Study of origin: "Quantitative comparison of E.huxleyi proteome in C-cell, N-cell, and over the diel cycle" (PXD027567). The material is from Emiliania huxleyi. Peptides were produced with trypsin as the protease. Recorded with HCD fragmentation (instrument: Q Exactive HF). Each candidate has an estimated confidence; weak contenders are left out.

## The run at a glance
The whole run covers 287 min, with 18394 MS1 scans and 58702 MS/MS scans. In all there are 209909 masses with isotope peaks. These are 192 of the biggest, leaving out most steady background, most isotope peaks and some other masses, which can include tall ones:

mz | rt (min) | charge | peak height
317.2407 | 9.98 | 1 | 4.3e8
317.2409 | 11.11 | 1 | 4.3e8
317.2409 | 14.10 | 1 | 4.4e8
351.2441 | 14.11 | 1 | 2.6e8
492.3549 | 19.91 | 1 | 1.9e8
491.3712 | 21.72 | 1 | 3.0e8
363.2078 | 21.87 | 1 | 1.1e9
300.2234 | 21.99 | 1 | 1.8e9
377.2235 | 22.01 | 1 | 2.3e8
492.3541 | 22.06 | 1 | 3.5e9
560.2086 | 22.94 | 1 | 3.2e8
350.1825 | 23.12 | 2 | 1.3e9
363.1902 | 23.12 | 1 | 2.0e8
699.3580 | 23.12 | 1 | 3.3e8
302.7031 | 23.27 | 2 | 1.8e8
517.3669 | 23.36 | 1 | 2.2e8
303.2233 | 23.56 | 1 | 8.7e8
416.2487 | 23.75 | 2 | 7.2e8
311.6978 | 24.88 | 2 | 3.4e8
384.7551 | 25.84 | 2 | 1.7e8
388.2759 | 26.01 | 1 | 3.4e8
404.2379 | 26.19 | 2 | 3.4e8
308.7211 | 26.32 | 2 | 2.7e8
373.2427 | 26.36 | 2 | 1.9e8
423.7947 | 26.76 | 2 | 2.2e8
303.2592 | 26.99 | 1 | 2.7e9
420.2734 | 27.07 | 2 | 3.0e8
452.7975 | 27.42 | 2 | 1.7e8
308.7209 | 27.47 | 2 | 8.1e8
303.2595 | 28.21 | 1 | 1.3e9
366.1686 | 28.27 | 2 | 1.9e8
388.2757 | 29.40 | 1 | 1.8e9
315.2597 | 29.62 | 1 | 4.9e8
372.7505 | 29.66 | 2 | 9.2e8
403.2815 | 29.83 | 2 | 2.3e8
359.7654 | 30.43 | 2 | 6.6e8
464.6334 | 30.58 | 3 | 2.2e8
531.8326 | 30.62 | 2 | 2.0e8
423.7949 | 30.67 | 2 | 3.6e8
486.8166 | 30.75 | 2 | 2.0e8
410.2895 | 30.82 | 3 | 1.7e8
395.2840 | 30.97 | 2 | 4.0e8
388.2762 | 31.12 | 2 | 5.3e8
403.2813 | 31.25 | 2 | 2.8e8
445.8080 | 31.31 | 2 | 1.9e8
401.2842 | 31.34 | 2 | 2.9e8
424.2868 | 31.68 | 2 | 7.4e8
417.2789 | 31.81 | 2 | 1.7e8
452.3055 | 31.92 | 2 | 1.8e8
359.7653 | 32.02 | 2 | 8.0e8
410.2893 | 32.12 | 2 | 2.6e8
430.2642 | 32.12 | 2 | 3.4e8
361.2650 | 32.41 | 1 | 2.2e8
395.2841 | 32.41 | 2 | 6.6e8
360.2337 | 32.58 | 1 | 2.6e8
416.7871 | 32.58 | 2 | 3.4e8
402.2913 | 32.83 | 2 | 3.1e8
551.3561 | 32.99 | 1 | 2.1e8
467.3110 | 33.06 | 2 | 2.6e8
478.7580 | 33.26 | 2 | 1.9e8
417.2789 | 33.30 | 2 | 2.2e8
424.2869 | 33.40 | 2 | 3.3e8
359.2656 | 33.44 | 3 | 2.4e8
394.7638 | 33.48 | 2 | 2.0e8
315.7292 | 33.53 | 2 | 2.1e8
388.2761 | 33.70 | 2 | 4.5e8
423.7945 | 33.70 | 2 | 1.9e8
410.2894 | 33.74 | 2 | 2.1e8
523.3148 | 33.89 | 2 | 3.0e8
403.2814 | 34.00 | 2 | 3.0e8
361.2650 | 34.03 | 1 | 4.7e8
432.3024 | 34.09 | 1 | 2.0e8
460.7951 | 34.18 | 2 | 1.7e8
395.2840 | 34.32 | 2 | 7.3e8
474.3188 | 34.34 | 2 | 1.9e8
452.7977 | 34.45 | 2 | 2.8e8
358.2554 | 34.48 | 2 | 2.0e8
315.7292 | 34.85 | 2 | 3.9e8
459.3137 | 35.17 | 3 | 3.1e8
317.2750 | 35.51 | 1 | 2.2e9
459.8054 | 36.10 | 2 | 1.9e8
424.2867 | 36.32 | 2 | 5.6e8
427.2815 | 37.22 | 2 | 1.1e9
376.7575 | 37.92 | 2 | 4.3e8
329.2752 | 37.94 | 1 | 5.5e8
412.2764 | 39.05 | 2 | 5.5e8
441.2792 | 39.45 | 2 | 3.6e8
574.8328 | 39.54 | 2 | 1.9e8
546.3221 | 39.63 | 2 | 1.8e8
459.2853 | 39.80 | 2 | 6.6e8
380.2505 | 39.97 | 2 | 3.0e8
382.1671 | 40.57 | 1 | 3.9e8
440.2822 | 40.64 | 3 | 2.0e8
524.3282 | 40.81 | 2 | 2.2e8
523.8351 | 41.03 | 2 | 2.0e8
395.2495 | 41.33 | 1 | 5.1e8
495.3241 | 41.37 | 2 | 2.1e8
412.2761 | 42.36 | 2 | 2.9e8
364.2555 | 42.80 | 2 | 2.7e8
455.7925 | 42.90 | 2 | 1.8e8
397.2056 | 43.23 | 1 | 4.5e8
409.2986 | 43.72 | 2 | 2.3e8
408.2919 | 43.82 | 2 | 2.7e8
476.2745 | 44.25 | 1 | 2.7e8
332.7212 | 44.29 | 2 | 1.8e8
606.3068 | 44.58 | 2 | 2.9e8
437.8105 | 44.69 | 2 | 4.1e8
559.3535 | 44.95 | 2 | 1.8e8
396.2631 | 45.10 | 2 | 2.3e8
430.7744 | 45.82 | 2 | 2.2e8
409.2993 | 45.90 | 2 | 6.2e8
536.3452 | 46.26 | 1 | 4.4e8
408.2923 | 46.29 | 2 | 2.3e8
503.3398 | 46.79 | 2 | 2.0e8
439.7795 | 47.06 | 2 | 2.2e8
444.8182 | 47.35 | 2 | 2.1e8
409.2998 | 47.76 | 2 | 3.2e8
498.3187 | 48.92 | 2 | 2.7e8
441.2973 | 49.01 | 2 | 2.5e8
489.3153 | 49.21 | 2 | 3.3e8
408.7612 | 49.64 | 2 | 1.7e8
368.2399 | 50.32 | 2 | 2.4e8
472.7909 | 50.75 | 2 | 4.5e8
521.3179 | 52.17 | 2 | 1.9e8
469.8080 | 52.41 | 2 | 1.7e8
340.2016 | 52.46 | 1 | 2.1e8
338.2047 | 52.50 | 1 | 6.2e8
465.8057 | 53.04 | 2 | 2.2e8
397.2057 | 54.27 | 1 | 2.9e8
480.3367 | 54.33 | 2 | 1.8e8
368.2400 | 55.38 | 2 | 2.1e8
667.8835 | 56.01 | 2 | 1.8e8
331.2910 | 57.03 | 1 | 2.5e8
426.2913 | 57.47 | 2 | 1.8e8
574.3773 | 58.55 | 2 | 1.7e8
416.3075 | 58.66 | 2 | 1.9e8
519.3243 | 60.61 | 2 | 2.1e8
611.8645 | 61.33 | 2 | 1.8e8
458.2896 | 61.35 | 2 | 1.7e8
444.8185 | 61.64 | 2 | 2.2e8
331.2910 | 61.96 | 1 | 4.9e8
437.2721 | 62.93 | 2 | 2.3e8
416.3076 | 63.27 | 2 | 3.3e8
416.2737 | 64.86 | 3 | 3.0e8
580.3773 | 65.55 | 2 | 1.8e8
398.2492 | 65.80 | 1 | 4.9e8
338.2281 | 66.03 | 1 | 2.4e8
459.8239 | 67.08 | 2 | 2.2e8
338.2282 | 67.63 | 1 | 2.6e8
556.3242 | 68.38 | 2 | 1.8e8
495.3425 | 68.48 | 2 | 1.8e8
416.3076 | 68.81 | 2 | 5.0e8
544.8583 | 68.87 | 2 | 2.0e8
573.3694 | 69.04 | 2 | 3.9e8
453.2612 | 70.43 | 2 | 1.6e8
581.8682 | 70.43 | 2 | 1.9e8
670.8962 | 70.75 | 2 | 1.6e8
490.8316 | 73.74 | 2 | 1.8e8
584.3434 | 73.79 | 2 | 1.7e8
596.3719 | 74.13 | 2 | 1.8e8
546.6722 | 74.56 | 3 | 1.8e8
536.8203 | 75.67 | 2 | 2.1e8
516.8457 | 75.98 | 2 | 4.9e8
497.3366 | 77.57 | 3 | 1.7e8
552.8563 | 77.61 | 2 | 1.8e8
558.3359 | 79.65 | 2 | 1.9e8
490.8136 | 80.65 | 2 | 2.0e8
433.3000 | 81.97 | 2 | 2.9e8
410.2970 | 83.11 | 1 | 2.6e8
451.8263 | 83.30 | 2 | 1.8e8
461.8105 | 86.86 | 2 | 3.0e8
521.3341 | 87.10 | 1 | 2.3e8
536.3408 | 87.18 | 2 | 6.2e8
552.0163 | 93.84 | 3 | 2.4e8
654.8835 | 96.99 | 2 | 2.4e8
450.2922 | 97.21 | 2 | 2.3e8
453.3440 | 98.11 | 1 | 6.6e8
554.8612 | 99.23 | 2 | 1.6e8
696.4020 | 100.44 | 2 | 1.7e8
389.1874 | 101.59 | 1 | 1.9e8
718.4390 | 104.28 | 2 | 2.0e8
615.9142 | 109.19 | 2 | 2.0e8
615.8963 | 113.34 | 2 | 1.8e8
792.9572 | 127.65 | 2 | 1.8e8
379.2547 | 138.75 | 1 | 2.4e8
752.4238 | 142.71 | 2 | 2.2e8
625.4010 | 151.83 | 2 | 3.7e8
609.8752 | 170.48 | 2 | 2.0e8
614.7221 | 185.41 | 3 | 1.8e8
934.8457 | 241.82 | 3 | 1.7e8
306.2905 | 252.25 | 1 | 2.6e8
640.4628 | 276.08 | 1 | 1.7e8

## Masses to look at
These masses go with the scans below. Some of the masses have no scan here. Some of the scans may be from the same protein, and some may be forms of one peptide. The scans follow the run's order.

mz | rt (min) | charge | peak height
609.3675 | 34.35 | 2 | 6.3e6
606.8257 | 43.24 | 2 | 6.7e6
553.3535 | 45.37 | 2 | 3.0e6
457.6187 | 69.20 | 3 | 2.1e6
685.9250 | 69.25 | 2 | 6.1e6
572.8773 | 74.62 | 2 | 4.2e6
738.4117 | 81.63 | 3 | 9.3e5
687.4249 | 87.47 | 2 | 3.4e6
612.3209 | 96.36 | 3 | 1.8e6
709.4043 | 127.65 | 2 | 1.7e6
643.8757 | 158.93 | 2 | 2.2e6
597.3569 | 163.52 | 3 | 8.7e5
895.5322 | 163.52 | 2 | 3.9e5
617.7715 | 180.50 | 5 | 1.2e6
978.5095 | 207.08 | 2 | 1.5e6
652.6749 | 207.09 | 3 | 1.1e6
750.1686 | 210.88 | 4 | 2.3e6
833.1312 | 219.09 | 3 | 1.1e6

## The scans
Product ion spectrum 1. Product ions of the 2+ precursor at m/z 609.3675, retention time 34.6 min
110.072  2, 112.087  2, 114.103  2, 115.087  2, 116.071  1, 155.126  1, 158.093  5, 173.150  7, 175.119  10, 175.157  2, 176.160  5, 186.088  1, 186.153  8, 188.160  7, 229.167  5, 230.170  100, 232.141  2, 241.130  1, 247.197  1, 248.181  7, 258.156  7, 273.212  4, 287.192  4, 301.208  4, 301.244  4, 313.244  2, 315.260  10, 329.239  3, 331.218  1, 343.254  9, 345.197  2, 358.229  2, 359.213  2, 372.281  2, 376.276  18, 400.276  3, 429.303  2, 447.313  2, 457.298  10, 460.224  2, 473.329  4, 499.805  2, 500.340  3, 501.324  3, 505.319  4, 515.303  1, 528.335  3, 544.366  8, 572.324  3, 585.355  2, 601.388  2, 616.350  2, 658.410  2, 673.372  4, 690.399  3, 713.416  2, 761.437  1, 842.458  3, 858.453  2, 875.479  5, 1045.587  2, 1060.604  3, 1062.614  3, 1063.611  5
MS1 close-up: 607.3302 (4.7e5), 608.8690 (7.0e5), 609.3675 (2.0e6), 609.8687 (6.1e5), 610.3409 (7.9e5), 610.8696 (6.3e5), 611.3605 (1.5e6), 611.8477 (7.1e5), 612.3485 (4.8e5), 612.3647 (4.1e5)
Proposed peptide: (+229.16)-INAGQEK(+229.16)
ID confidence: 0.99
Protein: magnesium chelatase (EMIHUDRAFT_309350, R1F8J6)
Peaks accounted for: 376.276 [y1], 505.319 [y2], 690.399 [y4], 761.437 [y5], 875.479 [y6], 343.254 [b1], 457.298 [b2], 528.335 [b3], 585.355 [b4], 713.416 [b5], 842.458 [b6], 616.350 [y3-NH3], 673.372 [y4-NH3], 858.453 [y6-NH3], 315.260 [a1], 429.303 [a2], 500.340 [a3], 230.170 [intact tag]

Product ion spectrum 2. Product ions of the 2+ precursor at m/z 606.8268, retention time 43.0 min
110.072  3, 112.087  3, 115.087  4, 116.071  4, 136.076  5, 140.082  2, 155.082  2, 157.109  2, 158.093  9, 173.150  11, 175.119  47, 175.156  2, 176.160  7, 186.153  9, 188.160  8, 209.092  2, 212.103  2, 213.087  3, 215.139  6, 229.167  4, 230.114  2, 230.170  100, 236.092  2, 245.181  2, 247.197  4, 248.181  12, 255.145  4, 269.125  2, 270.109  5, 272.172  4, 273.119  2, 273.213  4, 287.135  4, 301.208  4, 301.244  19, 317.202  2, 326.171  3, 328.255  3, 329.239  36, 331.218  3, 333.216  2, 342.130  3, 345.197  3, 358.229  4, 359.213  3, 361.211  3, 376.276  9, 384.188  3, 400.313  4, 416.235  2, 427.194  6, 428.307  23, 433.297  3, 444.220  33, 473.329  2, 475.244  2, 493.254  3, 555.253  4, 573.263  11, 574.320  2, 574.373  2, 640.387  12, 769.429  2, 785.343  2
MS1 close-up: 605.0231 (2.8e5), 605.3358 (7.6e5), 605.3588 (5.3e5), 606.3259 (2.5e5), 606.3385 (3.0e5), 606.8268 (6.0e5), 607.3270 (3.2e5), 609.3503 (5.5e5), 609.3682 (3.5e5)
Proposed peptide: (+229.16)-VVPDEPGDR
ID confidence: 0.70
Protein: magnesium chelatase (EMIHUDRAFT_309350, R1F8J6), if the peptide is right
Peaks accounted for: 175.119 [y1], 444.220 [y4], 573.263 [y5], 287.135 [y5²⁺], 785.343 [y7], 329.239 [b1], 428.307 [b2], 640.387 [b4], 769.429 [b5], 157.109 [y1-H2O], 158.093 [y1-NH3], 273.119 [y2-NH3], 427.194 [y4-NH3], 555.253 [y5-H2O], 301.244 [a1], 400.313 [a2], 155.082 [PG internal], 213.087 [PD internal], 270.109 [PGD internal], 342.130 [PDE internal], 112.087 [R-NH3 immonium], 230.170 [intact tag]

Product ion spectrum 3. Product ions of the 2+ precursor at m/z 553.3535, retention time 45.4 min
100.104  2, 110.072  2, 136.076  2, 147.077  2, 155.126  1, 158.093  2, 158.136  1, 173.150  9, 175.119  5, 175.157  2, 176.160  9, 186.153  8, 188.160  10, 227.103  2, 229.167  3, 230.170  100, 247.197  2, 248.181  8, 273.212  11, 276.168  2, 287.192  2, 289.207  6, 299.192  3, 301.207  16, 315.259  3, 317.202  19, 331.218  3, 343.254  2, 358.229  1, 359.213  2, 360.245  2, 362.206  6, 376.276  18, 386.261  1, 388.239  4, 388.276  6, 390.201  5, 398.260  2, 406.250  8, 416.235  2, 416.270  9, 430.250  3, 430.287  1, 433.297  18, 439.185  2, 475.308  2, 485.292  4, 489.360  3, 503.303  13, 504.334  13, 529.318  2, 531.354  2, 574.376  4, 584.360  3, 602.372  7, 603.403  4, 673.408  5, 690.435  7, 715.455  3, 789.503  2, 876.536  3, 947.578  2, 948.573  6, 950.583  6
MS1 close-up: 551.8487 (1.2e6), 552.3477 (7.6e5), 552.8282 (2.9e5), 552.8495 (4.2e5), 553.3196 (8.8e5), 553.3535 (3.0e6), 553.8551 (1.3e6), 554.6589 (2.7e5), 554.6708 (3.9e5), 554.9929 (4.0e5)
Proposed peptide: (+229.16)-SVSVAGK(+229.16)
ID confidence: 0.99
Protein: Phosphoglycerate kinase (PGK1, R1D4H4)
Peaks accounted for: 376.276 [y1], 433.297 [y2], 504.334 [y3], 603.403 [y4], 690.435 [y5], 789.503 [y6], 317.202 [b1], 416.270 [b2], 503.303 [b3], 602.372 [b4], 673.408 [b5], 398.260 [b2-H2O], 485.292 [b3-H2O], 584.360 [b4-H2O], 289.207 [a1], 388.276 [a2], 475.308 [a3], 574.376 [a4], 230.170 [intact tag]

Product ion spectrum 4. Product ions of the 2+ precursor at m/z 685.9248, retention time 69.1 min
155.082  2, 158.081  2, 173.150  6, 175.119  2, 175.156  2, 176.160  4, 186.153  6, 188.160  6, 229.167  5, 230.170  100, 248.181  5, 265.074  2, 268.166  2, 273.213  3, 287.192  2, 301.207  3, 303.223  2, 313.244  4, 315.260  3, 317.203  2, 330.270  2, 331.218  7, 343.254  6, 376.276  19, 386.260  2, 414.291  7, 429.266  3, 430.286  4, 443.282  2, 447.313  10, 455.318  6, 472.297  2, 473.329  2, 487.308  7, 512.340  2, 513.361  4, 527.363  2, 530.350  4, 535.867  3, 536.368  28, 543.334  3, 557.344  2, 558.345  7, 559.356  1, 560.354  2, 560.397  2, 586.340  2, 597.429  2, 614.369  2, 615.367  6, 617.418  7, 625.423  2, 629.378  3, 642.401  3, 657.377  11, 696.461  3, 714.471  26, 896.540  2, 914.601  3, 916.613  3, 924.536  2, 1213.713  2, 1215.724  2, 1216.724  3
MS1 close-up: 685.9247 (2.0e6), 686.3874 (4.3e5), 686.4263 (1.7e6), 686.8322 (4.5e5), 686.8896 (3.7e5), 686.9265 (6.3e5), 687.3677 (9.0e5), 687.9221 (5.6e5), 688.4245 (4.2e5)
Proposed peptide: (+42.01)-AADK(+229.16)PGLAK(+229.16)
ID confidence: 0.95
Protein: protein-synthesizing GTPase (EMIHUDRAFT_62317, R1CT92)
Peaks accounted for: 376.276 [y1], 447.313 [y2], 560.397 [y3], 617.418 [y4], 714.471 [y5], 536.368 [y6²⁺], 657.377 [b4], 924.536 [b7], 430.286 [y2-NH3], 629.378 [a4], 896.540 [a7], 268.166 [PGL internal], 512.340 [K(+229.16)PG internal], 625.423 [K(+229.16)PGL internal], 230.170 [intact tag]

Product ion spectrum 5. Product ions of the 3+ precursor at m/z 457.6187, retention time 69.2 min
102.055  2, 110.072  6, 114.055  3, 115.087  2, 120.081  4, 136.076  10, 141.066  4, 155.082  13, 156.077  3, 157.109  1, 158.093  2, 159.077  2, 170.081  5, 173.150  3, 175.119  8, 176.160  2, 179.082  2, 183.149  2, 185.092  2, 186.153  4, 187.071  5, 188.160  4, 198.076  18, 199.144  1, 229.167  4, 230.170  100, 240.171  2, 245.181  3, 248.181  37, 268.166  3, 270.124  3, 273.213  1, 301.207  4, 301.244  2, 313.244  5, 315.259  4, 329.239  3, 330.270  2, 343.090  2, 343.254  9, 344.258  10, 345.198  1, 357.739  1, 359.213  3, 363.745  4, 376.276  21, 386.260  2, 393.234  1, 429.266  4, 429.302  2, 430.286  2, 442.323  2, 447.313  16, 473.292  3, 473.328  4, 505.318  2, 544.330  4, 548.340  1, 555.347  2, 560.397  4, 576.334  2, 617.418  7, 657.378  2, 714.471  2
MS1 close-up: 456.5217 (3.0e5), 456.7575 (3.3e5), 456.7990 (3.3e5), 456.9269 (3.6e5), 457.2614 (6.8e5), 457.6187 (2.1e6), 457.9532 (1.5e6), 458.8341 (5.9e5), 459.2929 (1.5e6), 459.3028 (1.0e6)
The same neutral mass as scan 4, at another charge and at about the same time. Recurring here: that scan's b4, y1, y2, y3, y4 and y5.
Proposed peptide: (+42.01)-AADK(+229.16)PGLAK(+229.16)
ID confidence: 0.90
Protein: protein-synthesizing GTPase (EMIHUDRAFT_62317, R1CT92)
Peaks accounted for: 376.276 [y1], 447.313 [y2], 560.397 [y3], 617.418 [y4], 714.471 [y5], 357.739 [y5²⁺], 114.055 [b1], 185.092 [b2], 657.378 [b4], 429.302 [y2-H2O], 430.286 [y2-NH3], 230.170 [intact tag]

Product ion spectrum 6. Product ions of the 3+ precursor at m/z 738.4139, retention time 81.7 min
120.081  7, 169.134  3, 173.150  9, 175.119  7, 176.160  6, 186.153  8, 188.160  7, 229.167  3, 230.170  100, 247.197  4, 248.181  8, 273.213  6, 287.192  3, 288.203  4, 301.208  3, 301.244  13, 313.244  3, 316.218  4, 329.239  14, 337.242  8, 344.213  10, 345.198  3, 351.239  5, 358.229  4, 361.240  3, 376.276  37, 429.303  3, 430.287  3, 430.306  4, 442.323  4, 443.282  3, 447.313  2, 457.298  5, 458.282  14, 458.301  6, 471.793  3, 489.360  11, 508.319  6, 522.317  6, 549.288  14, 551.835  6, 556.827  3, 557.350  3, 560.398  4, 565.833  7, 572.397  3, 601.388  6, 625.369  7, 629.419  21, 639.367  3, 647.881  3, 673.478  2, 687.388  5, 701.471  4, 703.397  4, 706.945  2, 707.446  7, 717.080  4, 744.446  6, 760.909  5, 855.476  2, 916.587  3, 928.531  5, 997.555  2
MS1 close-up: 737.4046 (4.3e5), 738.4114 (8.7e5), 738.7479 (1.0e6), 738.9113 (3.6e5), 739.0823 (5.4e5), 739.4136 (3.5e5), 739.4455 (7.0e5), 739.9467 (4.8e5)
Proposed peptide: (+229.16)-NK(+229.16)PSGTSFQDGM(+15.99)LK(+229.16)
ID confidence: 0.99
Protein: magnesium chelatase (EMIHUDRAFT_309350, R1F8J6)
Peaks accounted for: 376.276 [y1], 489.360 [y2], 344.213 [b1], 701.471 [b2], 351.239 [b2²⁺], 443.282 [b4²⁺], 471.793 [b5²⁺], 522.317 [b6²⁺], 565.833 [b7²⁺], 639.367 [b8²⁺], 703.397 [b9²⁺], 760.909 [b10²⁺], 572.397 [y3-CH4SO], 629.419 [y4-CH4SO], 744.446 [y5-CH4SO], 556.827 [b7-H2O²⁺], 316.218 [a1], 673.478 [a2], 717.080 [precursor-CH4SO³⁺], 120.081 [F immonium], 230.170 [intact tag]

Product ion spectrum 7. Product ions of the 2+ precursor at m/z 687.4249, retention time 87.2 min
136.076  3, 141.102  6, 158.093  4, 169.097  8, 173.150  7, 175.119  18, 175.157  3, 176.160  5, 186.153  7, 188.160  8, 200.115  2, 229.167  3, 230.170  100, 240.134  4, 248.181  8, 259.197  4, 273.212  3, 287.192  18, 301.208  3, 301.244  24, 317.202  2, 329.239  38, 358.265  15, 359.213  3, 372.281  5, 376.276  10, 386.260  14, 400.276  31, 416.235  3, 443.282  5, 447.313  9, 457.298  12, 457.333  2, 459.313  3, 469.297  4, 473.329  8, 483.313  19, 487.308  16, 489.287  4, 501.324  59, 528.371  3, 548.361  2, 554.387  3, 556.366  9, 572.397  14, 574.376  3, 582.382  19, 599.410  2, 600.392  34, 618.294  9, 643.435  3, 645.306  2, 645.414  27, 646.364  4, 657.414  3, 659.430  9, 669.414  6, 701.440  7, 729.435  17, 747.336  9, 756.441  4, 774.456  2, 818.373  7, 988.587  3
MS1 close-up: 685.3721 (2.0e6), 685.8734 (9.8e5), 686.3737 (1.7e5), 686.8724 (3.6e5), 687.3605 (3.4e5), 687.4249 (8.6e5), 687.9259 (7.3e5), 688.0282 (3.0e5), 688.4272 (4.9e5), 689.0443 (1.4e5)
Proposed peptide: (+229.16)-GVTLEPTK(+229.16)A
ID confidence: 0.99
Protein: protein-synthesizing GTPase (EMIHUDRAFT_62317, R1CT92)
Peaks accounted for: 447.313 [y2], 548.361 [y3], 645.414 [y4], 774.456 [y5], 988.587 [y7], 287.192 [b1], 386.260 [b2], 487.308 [b3], 600.392 [b4], 729.435 [b5], 756.441 [y5-H2O], 469.297 [b3-H2O], 582.382 [b4-H2O], 259.197 [a1], 358.265 [a2], 459.313 [a3], 572.397 [a4], 701.440 [a5], 556.366 [PTK(+229.16) internal], 230.170 [intact tag]

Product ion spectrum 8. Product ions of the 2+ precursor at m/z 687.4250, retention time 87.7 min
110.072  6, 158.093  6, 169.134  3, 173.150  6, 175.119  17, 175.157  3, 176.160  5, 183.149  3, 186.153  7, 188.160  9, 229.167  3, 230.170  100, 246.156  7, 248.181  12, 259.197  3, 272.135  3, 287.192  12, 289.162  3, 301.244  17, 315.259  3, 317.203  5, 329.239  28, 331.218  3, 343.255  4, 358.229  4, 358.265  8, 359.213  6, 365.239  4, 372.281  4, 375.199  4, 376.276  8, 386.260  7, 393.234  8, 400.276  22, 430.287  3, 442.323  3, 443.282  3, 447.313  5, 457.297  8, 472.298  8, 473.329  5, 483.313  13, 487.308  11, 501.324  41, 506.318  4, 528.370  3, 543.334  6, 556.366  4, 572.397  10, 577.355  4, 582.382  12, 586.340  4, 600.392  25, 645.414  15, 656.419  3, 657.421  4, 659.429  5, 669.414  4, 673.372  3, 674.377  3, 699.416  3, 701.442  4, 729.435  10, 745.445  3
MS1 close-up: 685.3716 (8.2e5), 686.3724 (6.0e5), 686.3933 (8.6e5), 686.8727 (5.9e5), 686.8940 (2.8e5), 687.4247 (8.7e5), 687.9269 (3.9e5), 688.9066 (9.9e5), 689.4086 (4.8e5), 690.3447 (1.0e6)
Same precursor as scan 7. The peaks in common include scan 7's b1, b2, b3, b4, b5, y2 and y4.
Proposed peptide: (+229.16)-GVTLEPTK(+229.16)A
ID confidence: 0.98
Protein: protein-synthesizing GTPase (EMIHUDRAFT_62317, R1CT92)
Peaks accounted for: 447.313 [y2], 645.414 [y4], 287.192 [b1], 386.260 [b2], 487.308 [b3], 600.392 [b4], 729.435 [b5], 430.287 [y2-NH3], 582.382 [b4-H2O], 259.197 [a1], 358.265 [a2], 572.397 [a4], 701.442 [a5], 230.170 [intact tag]

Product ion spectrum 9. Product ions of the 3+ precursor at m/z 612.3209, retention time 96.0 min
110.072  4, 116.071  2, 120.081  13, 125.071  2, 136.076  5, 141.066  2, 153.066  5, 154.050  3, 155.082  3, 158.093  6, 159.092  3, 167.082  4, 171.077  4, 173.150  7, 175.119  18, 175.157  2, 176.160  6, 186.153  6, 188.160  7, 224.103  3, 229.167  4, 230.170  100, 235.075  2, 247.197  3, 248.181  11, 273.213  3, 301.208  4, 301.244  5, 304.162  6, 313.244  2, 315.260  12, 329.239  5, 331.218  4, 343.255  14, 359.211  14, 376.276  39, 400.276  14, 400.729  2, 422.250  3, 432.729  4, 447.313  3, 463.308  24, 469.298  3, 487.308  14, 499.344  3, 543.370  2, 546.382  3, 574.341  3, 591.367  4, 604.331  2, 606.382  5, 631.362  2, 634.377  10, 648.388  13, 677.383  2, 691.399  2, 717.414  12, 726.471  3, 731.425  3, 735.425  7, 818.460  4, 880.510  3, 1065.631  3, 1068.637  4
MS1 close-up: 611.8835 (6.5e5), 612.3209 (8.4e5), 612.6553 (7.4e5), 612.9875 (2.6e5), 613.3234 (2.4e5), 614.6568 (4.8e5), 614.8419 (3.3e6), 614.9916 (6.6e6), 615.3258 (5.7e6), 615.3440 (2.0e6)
Proposed peptide: (+229.16)-IGSFTM(+15.99)ASM(+15.99)GQSK(+229.16)
ID confidence: 0.99
Protein: magnesium chelatase (EMIHUDRAFT_309350, R1F8J6)
Peaks accounted for: 376.276 [y1], 463.308 [y2], 591.367 [y3], 648.388 [y4], 343.255 [b1], 400.276 [b2], 487.308 [b3], 634.377 [b4], 735.425 [b5], 574.341 [y3-NH3], 631.362 [y4-NH3], 731.425 [y5-CH4SO], 818.460 [y6-CH4SO], 432.729 [y6-H2O²⁺], 469.298 [b3-H2O], 717.414 [b5-H2O], 315.260 [a1], 606.382 [a4], 120.081 [F immonium], 230.170 [intact tag]

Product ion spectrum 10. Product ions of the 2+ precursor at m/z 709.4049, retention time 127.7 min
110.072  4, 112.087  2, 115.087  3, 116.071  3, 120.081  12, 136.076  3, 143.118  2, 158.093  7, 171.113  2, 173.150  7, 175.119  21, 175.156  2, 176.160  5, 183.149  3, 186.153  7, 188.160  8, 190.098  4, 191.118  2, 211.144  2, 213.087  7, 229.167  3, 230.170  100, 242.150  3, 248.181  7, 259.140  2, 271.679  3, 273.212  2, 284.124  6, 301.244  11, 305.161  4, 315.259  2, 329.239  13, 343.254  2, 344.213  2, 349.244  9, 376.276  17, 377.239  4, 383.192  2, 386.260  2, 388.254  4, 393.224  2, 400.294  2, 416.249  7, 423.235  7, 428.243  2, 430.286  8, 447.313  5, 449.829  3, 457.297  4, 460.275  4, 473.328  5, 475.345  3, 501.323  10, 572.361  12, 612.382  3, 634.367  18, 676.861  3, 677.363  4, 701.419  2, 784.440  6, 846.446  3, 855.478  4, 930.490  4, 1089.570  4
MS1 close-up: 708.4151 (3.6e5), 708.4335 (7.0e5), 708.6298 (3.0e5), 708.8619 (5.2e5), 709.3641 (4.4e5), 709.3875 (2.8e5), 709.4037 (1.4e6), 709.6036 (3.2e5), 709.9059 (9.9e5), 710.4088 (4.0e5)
Proposed peptide: (+229.16)-VTAAPDAVAAFR
ID confidence: 0.99
Protein: Phosphoglycerate kinase (PGK1, R1D4H4)
Peaks accounted for: 175.119 [y1], 393.224 [y3], 634.367 [y6], 846.446 [y8], 1089.570 [y11], 329.239 [b1], 430.286 [b2], 501.323 [b3], 572.361 [b4], 784.440 [b6], 855.478 [b7], 158.093 [y1-NH3], 305.161 [y2-NH3], 301.244 [a1], 473.328 [a3], 242.150 [AVA internal], 284.124 [APD internal], 383.192 [PDAV internal], 112.087 [R-NH3 immonium], 120.081 [F immonium], 230.170 [intact tag]

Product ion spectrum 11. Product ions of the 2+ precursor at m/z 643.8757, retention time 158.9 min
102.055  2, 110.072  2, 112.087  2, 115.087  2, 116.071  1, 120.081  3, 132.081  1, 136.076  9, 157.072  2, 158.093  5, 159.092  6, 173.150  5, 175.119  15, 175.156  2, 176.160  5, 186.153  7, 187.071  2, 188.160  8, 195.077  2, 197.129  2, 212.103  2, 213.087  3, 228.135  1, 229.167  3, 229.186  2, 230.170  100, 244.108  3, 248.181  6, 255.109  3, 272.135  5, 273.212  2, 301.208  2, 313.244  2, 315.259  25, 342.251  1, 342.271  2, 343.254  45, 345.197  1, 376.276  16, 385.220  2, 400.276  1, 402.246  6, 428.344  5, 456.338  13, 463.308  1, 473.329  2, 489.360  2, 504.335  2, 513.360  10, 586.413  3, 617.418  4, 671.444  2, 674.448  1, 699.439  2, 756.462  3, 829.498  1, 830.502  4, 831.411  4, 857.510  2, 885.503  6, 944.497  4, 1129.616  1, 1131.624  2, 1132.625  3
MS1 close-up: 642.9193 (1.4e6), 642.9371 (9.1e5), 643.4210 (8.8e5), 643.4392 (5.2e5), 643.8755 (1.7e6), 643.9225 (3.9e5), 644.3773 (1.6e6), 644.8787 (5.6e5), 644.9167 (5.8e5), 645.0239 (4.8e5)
Proposed peptide: (+229.16)-LIGWGEINR
ID confidence: 0.99
Protein: protein-synthesizing GTPase (EMIHUDRAFT_62317, R1CT92)
Peaks accounted for: 175.119 [y1], 402.246 [y3], 831.411 [y7], 944.497 [y8], 343.254 [b1], 456.338 [b2], 513.360 [b3], 699.439 [b4], 756.462 [b5], 885.503 [b6], 158.093 [y1-NH3], 272.135 [y2-NH3], 385.220 [y3-NH3], 315.259 [a1], 428.344 [a2], 671.444 [a4], 857.510 [a6], 102.055 [E immonium], 112.087 [R-NH3 immonium], 159.092 [W immonium], 230.170 [intact tag]

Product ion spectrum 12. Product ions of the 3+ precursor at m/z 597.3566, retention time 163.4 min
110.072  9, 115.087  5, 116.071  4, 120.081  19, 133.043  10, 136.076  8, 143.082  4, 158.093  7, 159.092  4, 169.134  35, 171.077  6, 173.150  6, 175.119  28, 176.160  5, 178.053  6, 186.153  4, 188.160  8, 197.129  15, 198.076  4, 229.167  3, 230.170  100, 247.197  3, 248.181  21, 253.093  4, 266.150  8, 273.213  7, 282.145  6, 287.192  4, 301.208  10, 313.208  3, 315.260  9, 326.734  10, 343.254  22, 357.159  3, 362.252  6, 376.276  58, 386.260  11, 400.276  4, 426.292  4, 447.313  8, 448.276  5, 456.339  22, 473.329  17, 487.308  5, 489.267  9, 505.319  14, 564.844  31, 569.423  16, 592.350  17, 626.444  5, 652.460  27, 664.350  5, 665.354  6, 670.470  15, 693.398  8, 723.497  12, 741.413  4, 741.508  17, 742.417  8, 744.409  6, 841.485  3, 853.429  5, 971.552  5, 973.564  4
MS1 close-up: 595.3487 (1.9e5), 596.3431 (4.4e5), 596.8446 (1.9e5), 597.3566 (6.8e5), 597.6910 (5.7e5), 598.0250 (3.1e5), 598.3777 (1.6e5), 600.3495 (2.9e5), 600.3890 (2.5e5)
Proposed peptide: (+229.16)-ILLTAPVC(+57.02)TSEK(+229.16)
ID confidence: 0.99
Protein: protein-synthesizing GTPase (EMIHUDRAFT_62317, R1CT92)
Peaks accounted for: 376.276 [y1], 505.319 [y2], 592.350 [y3], 693.398 [y4], 853.429 [y5], 343.254 [b1], 456.339 [b2], 569.423 [b3], 670.470 [b4], 741.508 [b5], 487.308 [y2-H2O], 652.460 [b4-H2O], 723.497 [b5-H2O], 315.260 [a1], 357.159 [PVC(+57.02) internal], 133.043 [C(cam) immonium], 230.170 [intact tag]

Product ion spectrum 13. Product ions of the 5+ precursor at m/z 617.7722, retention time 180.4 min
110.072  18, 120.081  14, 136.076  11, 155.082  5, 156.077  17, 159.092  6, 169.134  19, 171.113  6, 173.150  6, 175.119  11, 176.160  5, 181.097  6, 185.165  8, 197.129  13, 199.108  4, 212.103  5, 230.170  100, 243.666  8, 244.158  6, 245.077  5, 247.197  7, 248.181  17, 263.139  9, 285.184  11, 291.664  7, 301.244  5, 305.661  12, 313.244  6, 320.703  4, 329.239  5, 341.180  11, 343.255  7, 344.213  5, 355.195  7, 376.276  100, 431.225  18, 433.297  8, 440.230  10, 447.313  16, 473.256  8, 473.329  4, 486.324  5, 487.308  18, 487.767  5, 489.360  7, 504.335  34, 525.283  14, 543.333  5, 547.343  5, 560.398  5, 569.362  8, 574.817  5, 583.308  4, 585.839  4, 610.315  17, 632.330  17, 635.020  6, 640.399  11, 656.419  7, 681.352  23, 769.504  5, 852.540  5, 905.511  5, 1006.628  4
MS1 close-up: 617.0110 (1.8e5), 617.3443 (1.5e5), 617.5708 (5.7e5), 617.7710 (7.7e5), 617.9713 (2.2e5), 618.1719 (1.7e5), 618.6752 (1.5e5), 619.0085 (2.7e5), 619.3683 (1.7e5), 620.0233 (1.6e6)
Proposed peptide: (+229.16)-NEHAPTIGVDPNK(+229.16)APVIGVVLQK(+229.16) with an M+1 precursor
ID confidence: 0.99
Protein: magnesium chelatase (EMIHUDRAFT_309350, R1F8J6)
Peaks accounted for: 376.276 [y1], 504.335 [y2], 344.213 [b1], 473.256 [b2], 610.315 [b3], 305.661 [b3²⁺], 681.352 [b4], 341.180 [b4²⁺], 440.230 [b6²⁺], 525.283 [b8²⁺], 574.817 [b9²⁺], 632.330 [b10²⁺], 635.020 [b14³⁺], 486.324 [y2-H2O], 487.308 [y2-NH3], 244.158 [y2-NH3²⁺], 431.225 [b6-H2O²⁺], 487.767 [b7-H2O²⁺], 169.134 [PV-CO internal], 171.113 [IG internal], 181.097 [PT-H2O internal], 197.129 [PV internal], 199.108 [PT internal], 212.103 [PN internal], 569.362 [PNK(+229.16) internal], 583.308 [PTIGVD internal], 640.399 [PNK(+229.16)A internal], 110.072 [H immonium], 230.170 [intact tag]

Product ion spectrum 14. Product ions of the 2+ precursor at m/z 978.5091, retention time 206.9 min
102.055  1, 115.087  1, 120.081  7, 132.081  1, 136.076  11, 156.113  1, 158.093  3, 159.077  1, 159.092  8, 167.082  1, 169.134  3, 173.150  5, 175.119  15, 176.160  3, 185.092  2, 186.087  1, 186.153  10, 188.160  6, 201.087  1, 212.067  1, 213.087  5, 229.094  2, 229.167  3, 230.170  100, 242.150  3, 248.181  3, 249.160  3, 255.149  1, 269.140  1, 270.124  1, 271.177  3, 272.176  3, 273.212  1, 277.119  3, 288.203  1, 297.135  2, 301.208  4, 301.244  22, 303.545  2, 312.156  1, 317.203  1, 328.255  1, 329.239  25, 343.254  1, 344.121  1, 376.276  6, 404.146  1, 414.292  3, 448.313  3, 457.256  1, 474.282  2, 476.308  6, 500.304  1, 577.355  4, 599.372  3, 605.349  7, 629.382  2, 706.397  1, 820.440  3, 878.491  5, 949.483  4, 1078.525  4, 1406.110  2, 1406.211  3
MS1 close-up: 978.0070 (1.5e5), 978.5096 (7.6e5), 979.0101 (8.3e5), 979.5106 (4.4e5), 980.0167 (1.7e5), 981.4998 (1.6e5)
Proposed peptide: (+229.16)-VFETNEEYIQWLR
ID confidence: 0.99
Protein: magnesium chelatase (EMIHUDRAFT_309350, R1F8J6)
Peaks accounted for: 175.119 [y1], 288.203 [y2], 474.282 [y3], 878.491 [y6], 329.239 [b1], 476.308 [b2], 605.349 [b3], 706.397 [b4], 820.440 [b5], 949.483 [b6], 1078.525 [b7], 158.093 [y1-NH3], 271.177 [y2-NH3], 457.256 [y3-NH3], 301.244 [a1], 448.313 [a2], 577.355 [a3], 102.055 [E immonium], 120.081 [F immonium], 136.076 [Y immonium], 159.092 [W immonium], 230.170 [intact tag]

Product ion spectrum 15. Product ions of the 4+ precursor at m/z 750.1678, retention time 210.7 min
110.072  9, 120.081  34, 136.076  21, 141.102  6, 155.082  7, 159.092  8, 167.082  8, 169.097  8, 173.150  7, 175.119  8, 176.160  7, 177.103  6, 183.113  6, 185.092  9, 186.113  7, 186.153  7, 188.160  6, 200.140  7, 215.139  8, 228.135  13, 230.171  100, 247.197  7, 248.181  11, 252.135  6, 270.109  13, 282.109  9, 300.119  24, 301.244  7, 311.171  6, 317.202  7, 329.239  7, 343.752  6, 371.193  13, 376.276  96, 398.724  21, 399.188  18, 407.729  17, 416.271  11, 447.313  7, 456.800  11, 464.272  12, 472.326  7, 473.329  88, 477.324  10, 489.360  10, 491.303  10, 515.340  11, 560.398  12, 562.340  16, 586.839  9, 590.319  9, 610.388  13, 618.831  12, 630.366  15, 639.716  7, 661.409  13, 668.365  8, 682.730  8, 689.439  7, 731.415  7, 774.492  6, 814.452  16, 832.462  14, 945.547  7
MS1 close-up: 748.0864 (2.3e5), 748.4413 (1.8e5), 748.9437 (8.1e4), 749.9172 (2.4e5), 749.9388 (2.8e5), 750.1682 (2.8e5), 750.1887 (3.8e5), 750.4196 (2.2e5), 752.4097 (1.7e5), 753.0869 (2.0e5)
Proposed peptide: (+229.16)-SVVDTTINLTGFALVGGPATQDHPK(+229.16) with an M+1 precursor
ID confidence: 0.98
Protein: magnesium chelatase (EMIHUDRAFT_309350, R1F8J6)
Peaks accounted for: 376.276 [y1], 473.329 [y2], 610.388 [y3], 590.319 [y9²⁺], 618.831 [y10²⁺], 668.365 [y11²⁺], 317.202 [b1], 416.271 [b2], 515.340 [b3], 630.366 [b4], 731.415 [b5], 832.462 [b6], 945.547 [b7], 814.452 [b6-H2O], 311.171 [VGGP internal], 110.072 [H immonium], 120.081 [F immonium], 230.171 [intact tag]

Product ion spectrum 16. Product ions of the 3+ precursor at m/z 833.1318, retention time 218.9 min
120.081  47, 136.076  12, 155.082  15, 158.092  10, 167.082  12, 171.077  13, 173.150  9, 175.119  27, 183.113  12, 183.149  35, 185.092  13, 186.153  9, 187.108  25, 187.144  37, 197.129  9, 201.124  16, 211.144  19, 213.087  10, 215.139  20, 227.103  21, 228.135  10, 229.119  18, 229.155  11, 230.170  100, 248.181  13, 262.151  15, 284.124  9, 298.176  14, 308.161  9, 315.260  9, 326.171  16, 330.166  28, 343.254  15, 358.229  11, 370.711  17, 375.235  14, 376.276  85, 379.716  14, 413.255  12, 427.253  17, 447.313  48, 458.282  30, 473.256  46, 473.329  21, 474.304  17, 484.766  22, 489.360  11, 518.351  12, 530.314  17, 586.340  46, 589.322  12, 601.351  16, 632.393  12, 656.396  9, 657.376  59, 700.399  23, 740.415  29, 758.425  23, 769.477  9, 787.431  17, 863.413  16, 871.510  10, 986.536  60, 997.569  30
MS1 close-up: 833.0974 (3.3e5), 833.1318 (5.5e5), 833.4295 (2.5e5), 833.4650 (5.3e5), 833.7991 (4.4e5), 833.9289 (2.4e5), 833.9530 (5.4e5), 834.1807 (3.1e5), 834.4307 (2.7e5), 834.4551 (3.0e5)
Proposed peptide: (+229.16)-QDLATLDVSTLNPLSPEVISR
ID confidence: 0.99
Protein: protein-synthesizing GTPase (EMIHUDRAFT_62317, R1CT92)
Peaks accounted for: 175.119 [y1], 262.151 [y2], 375.235 [y3], 474.304 [y4], 700.399 [y6], 787.431 [y7], 997.569 [y9], 358.229 [b1], 473.256 [b2], 586.340 [b3], 657.376 [b4], 758.425 [b5], 871.510 [b6], 986.536 [b7], 158.092 [y1-NH3], 740.415 [b5-H2O], 298.176 [PLS internal], 308.161 [PEV-H2O internal], 326.171 [PEV internal], 330.166 [TLD internal], 230.170 [intact tag]

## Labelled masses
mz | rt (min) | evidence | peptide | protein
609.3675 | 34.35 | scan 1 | (+229.16)-INAGQEK(+229.16) | magnesium chelatase (R1F8J6)
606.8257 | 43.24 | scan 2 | (+229.16)-VVPDEPGDR (uncertain) | magnesium chelatase (R1F8J6), if the peptide is right
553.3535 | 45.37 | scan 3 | (+229.16)-SVSVAGK(+229.16) | PGK1
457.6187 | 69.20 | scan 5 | (+42.01)-AADK(+229.16)PGLAK(+229.16) | protein-synthesizing GTPase (R1CT92)
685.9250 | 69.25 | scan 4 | (+42.01)-AADK(+229.16)PGLAK(+229.16) | protein-synthesizing GTPase (R1CT92)
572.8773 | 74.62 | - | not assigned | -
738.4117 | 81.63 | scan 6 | (+229.16)-NK(+229.16)PSGTSFQDGM(+15.99)LK(+229.16) | magnesium chelatase (R1F8J6)
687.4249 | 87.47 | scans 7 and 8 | (+229.16)-GVTLEPTK(+229.16)A | protein-synthesizing GTPase (R1CT92)
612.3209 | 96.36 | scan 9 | (+229.16)-IGSFTM(+15.99)ASM(+15.99)GQSK(+229.16) | magnesium chelatase (R1F8J6)
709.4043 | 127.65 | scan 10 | (+229.16)-VTAAPDAVAAFR | PGK1
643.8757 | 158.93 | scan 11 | (+229.16)-LIGWGEINR | protein-synthesizing GTPase (R1CT92)
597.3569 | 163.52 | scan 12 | (+229.16)-ILLTAPVC(+57.02)TSEK(+229.16) | protein-synthesizing GTPase (R1CT92)
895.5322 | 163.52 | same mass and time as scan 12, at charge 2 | (+229.16)-ILLTAPVC(+57.02)TSEK(+229.16) | protein-synthesizing GTPase (R1CT92)
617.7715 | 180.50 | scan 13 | (+229.16)-NEHAPTIGVDPNK(+229.16)APVIGVVLQK(+229.16) with an M+1 precursor | magnesium chelatase (R1F8J6)
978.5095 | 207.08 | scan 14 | (+229.16)-VFETNEEYIQWLR | magnesium chelatase (R1F8J6)
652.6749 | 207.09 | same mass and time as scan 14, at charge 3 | (+229.16)-VFETNEEYIQWLR | magnesium chelatase (R1F8J6)
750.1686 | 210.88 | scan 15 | (+229.16)-SVVDTTINLTGFALVGGPATQDHPK(+229.16) with an M+1 precursor | magnesium chelatase (R1F8J6)
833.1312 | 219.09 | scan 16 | (+229.16)-QDLATLDVSTLNPLSPEVISR | protein-synthesizing GTPase (R1CT92)

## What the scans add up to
- Scans 1, 6, 9, 13, 14 and 15: 6 peptides of magnesium chelatase (EMIHUDRAFT_309350, R1F8J6). These scans cover residues 49-55, 128-140, 150-163, 243-278 and 327-351 of its 1327 residues. Scan 2 may belong here too.
- Scans 3 and 10: 2 peptides of Phosphoglycerate kinase (PGK1, R1D4H4). These scans cover residues 18-24 and 149-160 of its 447 residues.
- Scans 4, 5, 7, 8, 11, 12 and 16: 5 peptides of protein-synthesizing GTPase (EMIHUDRAFT_62317, R1CT92). These scans cover residues 2-31, 423-434 and 449-466 of its 466 residues.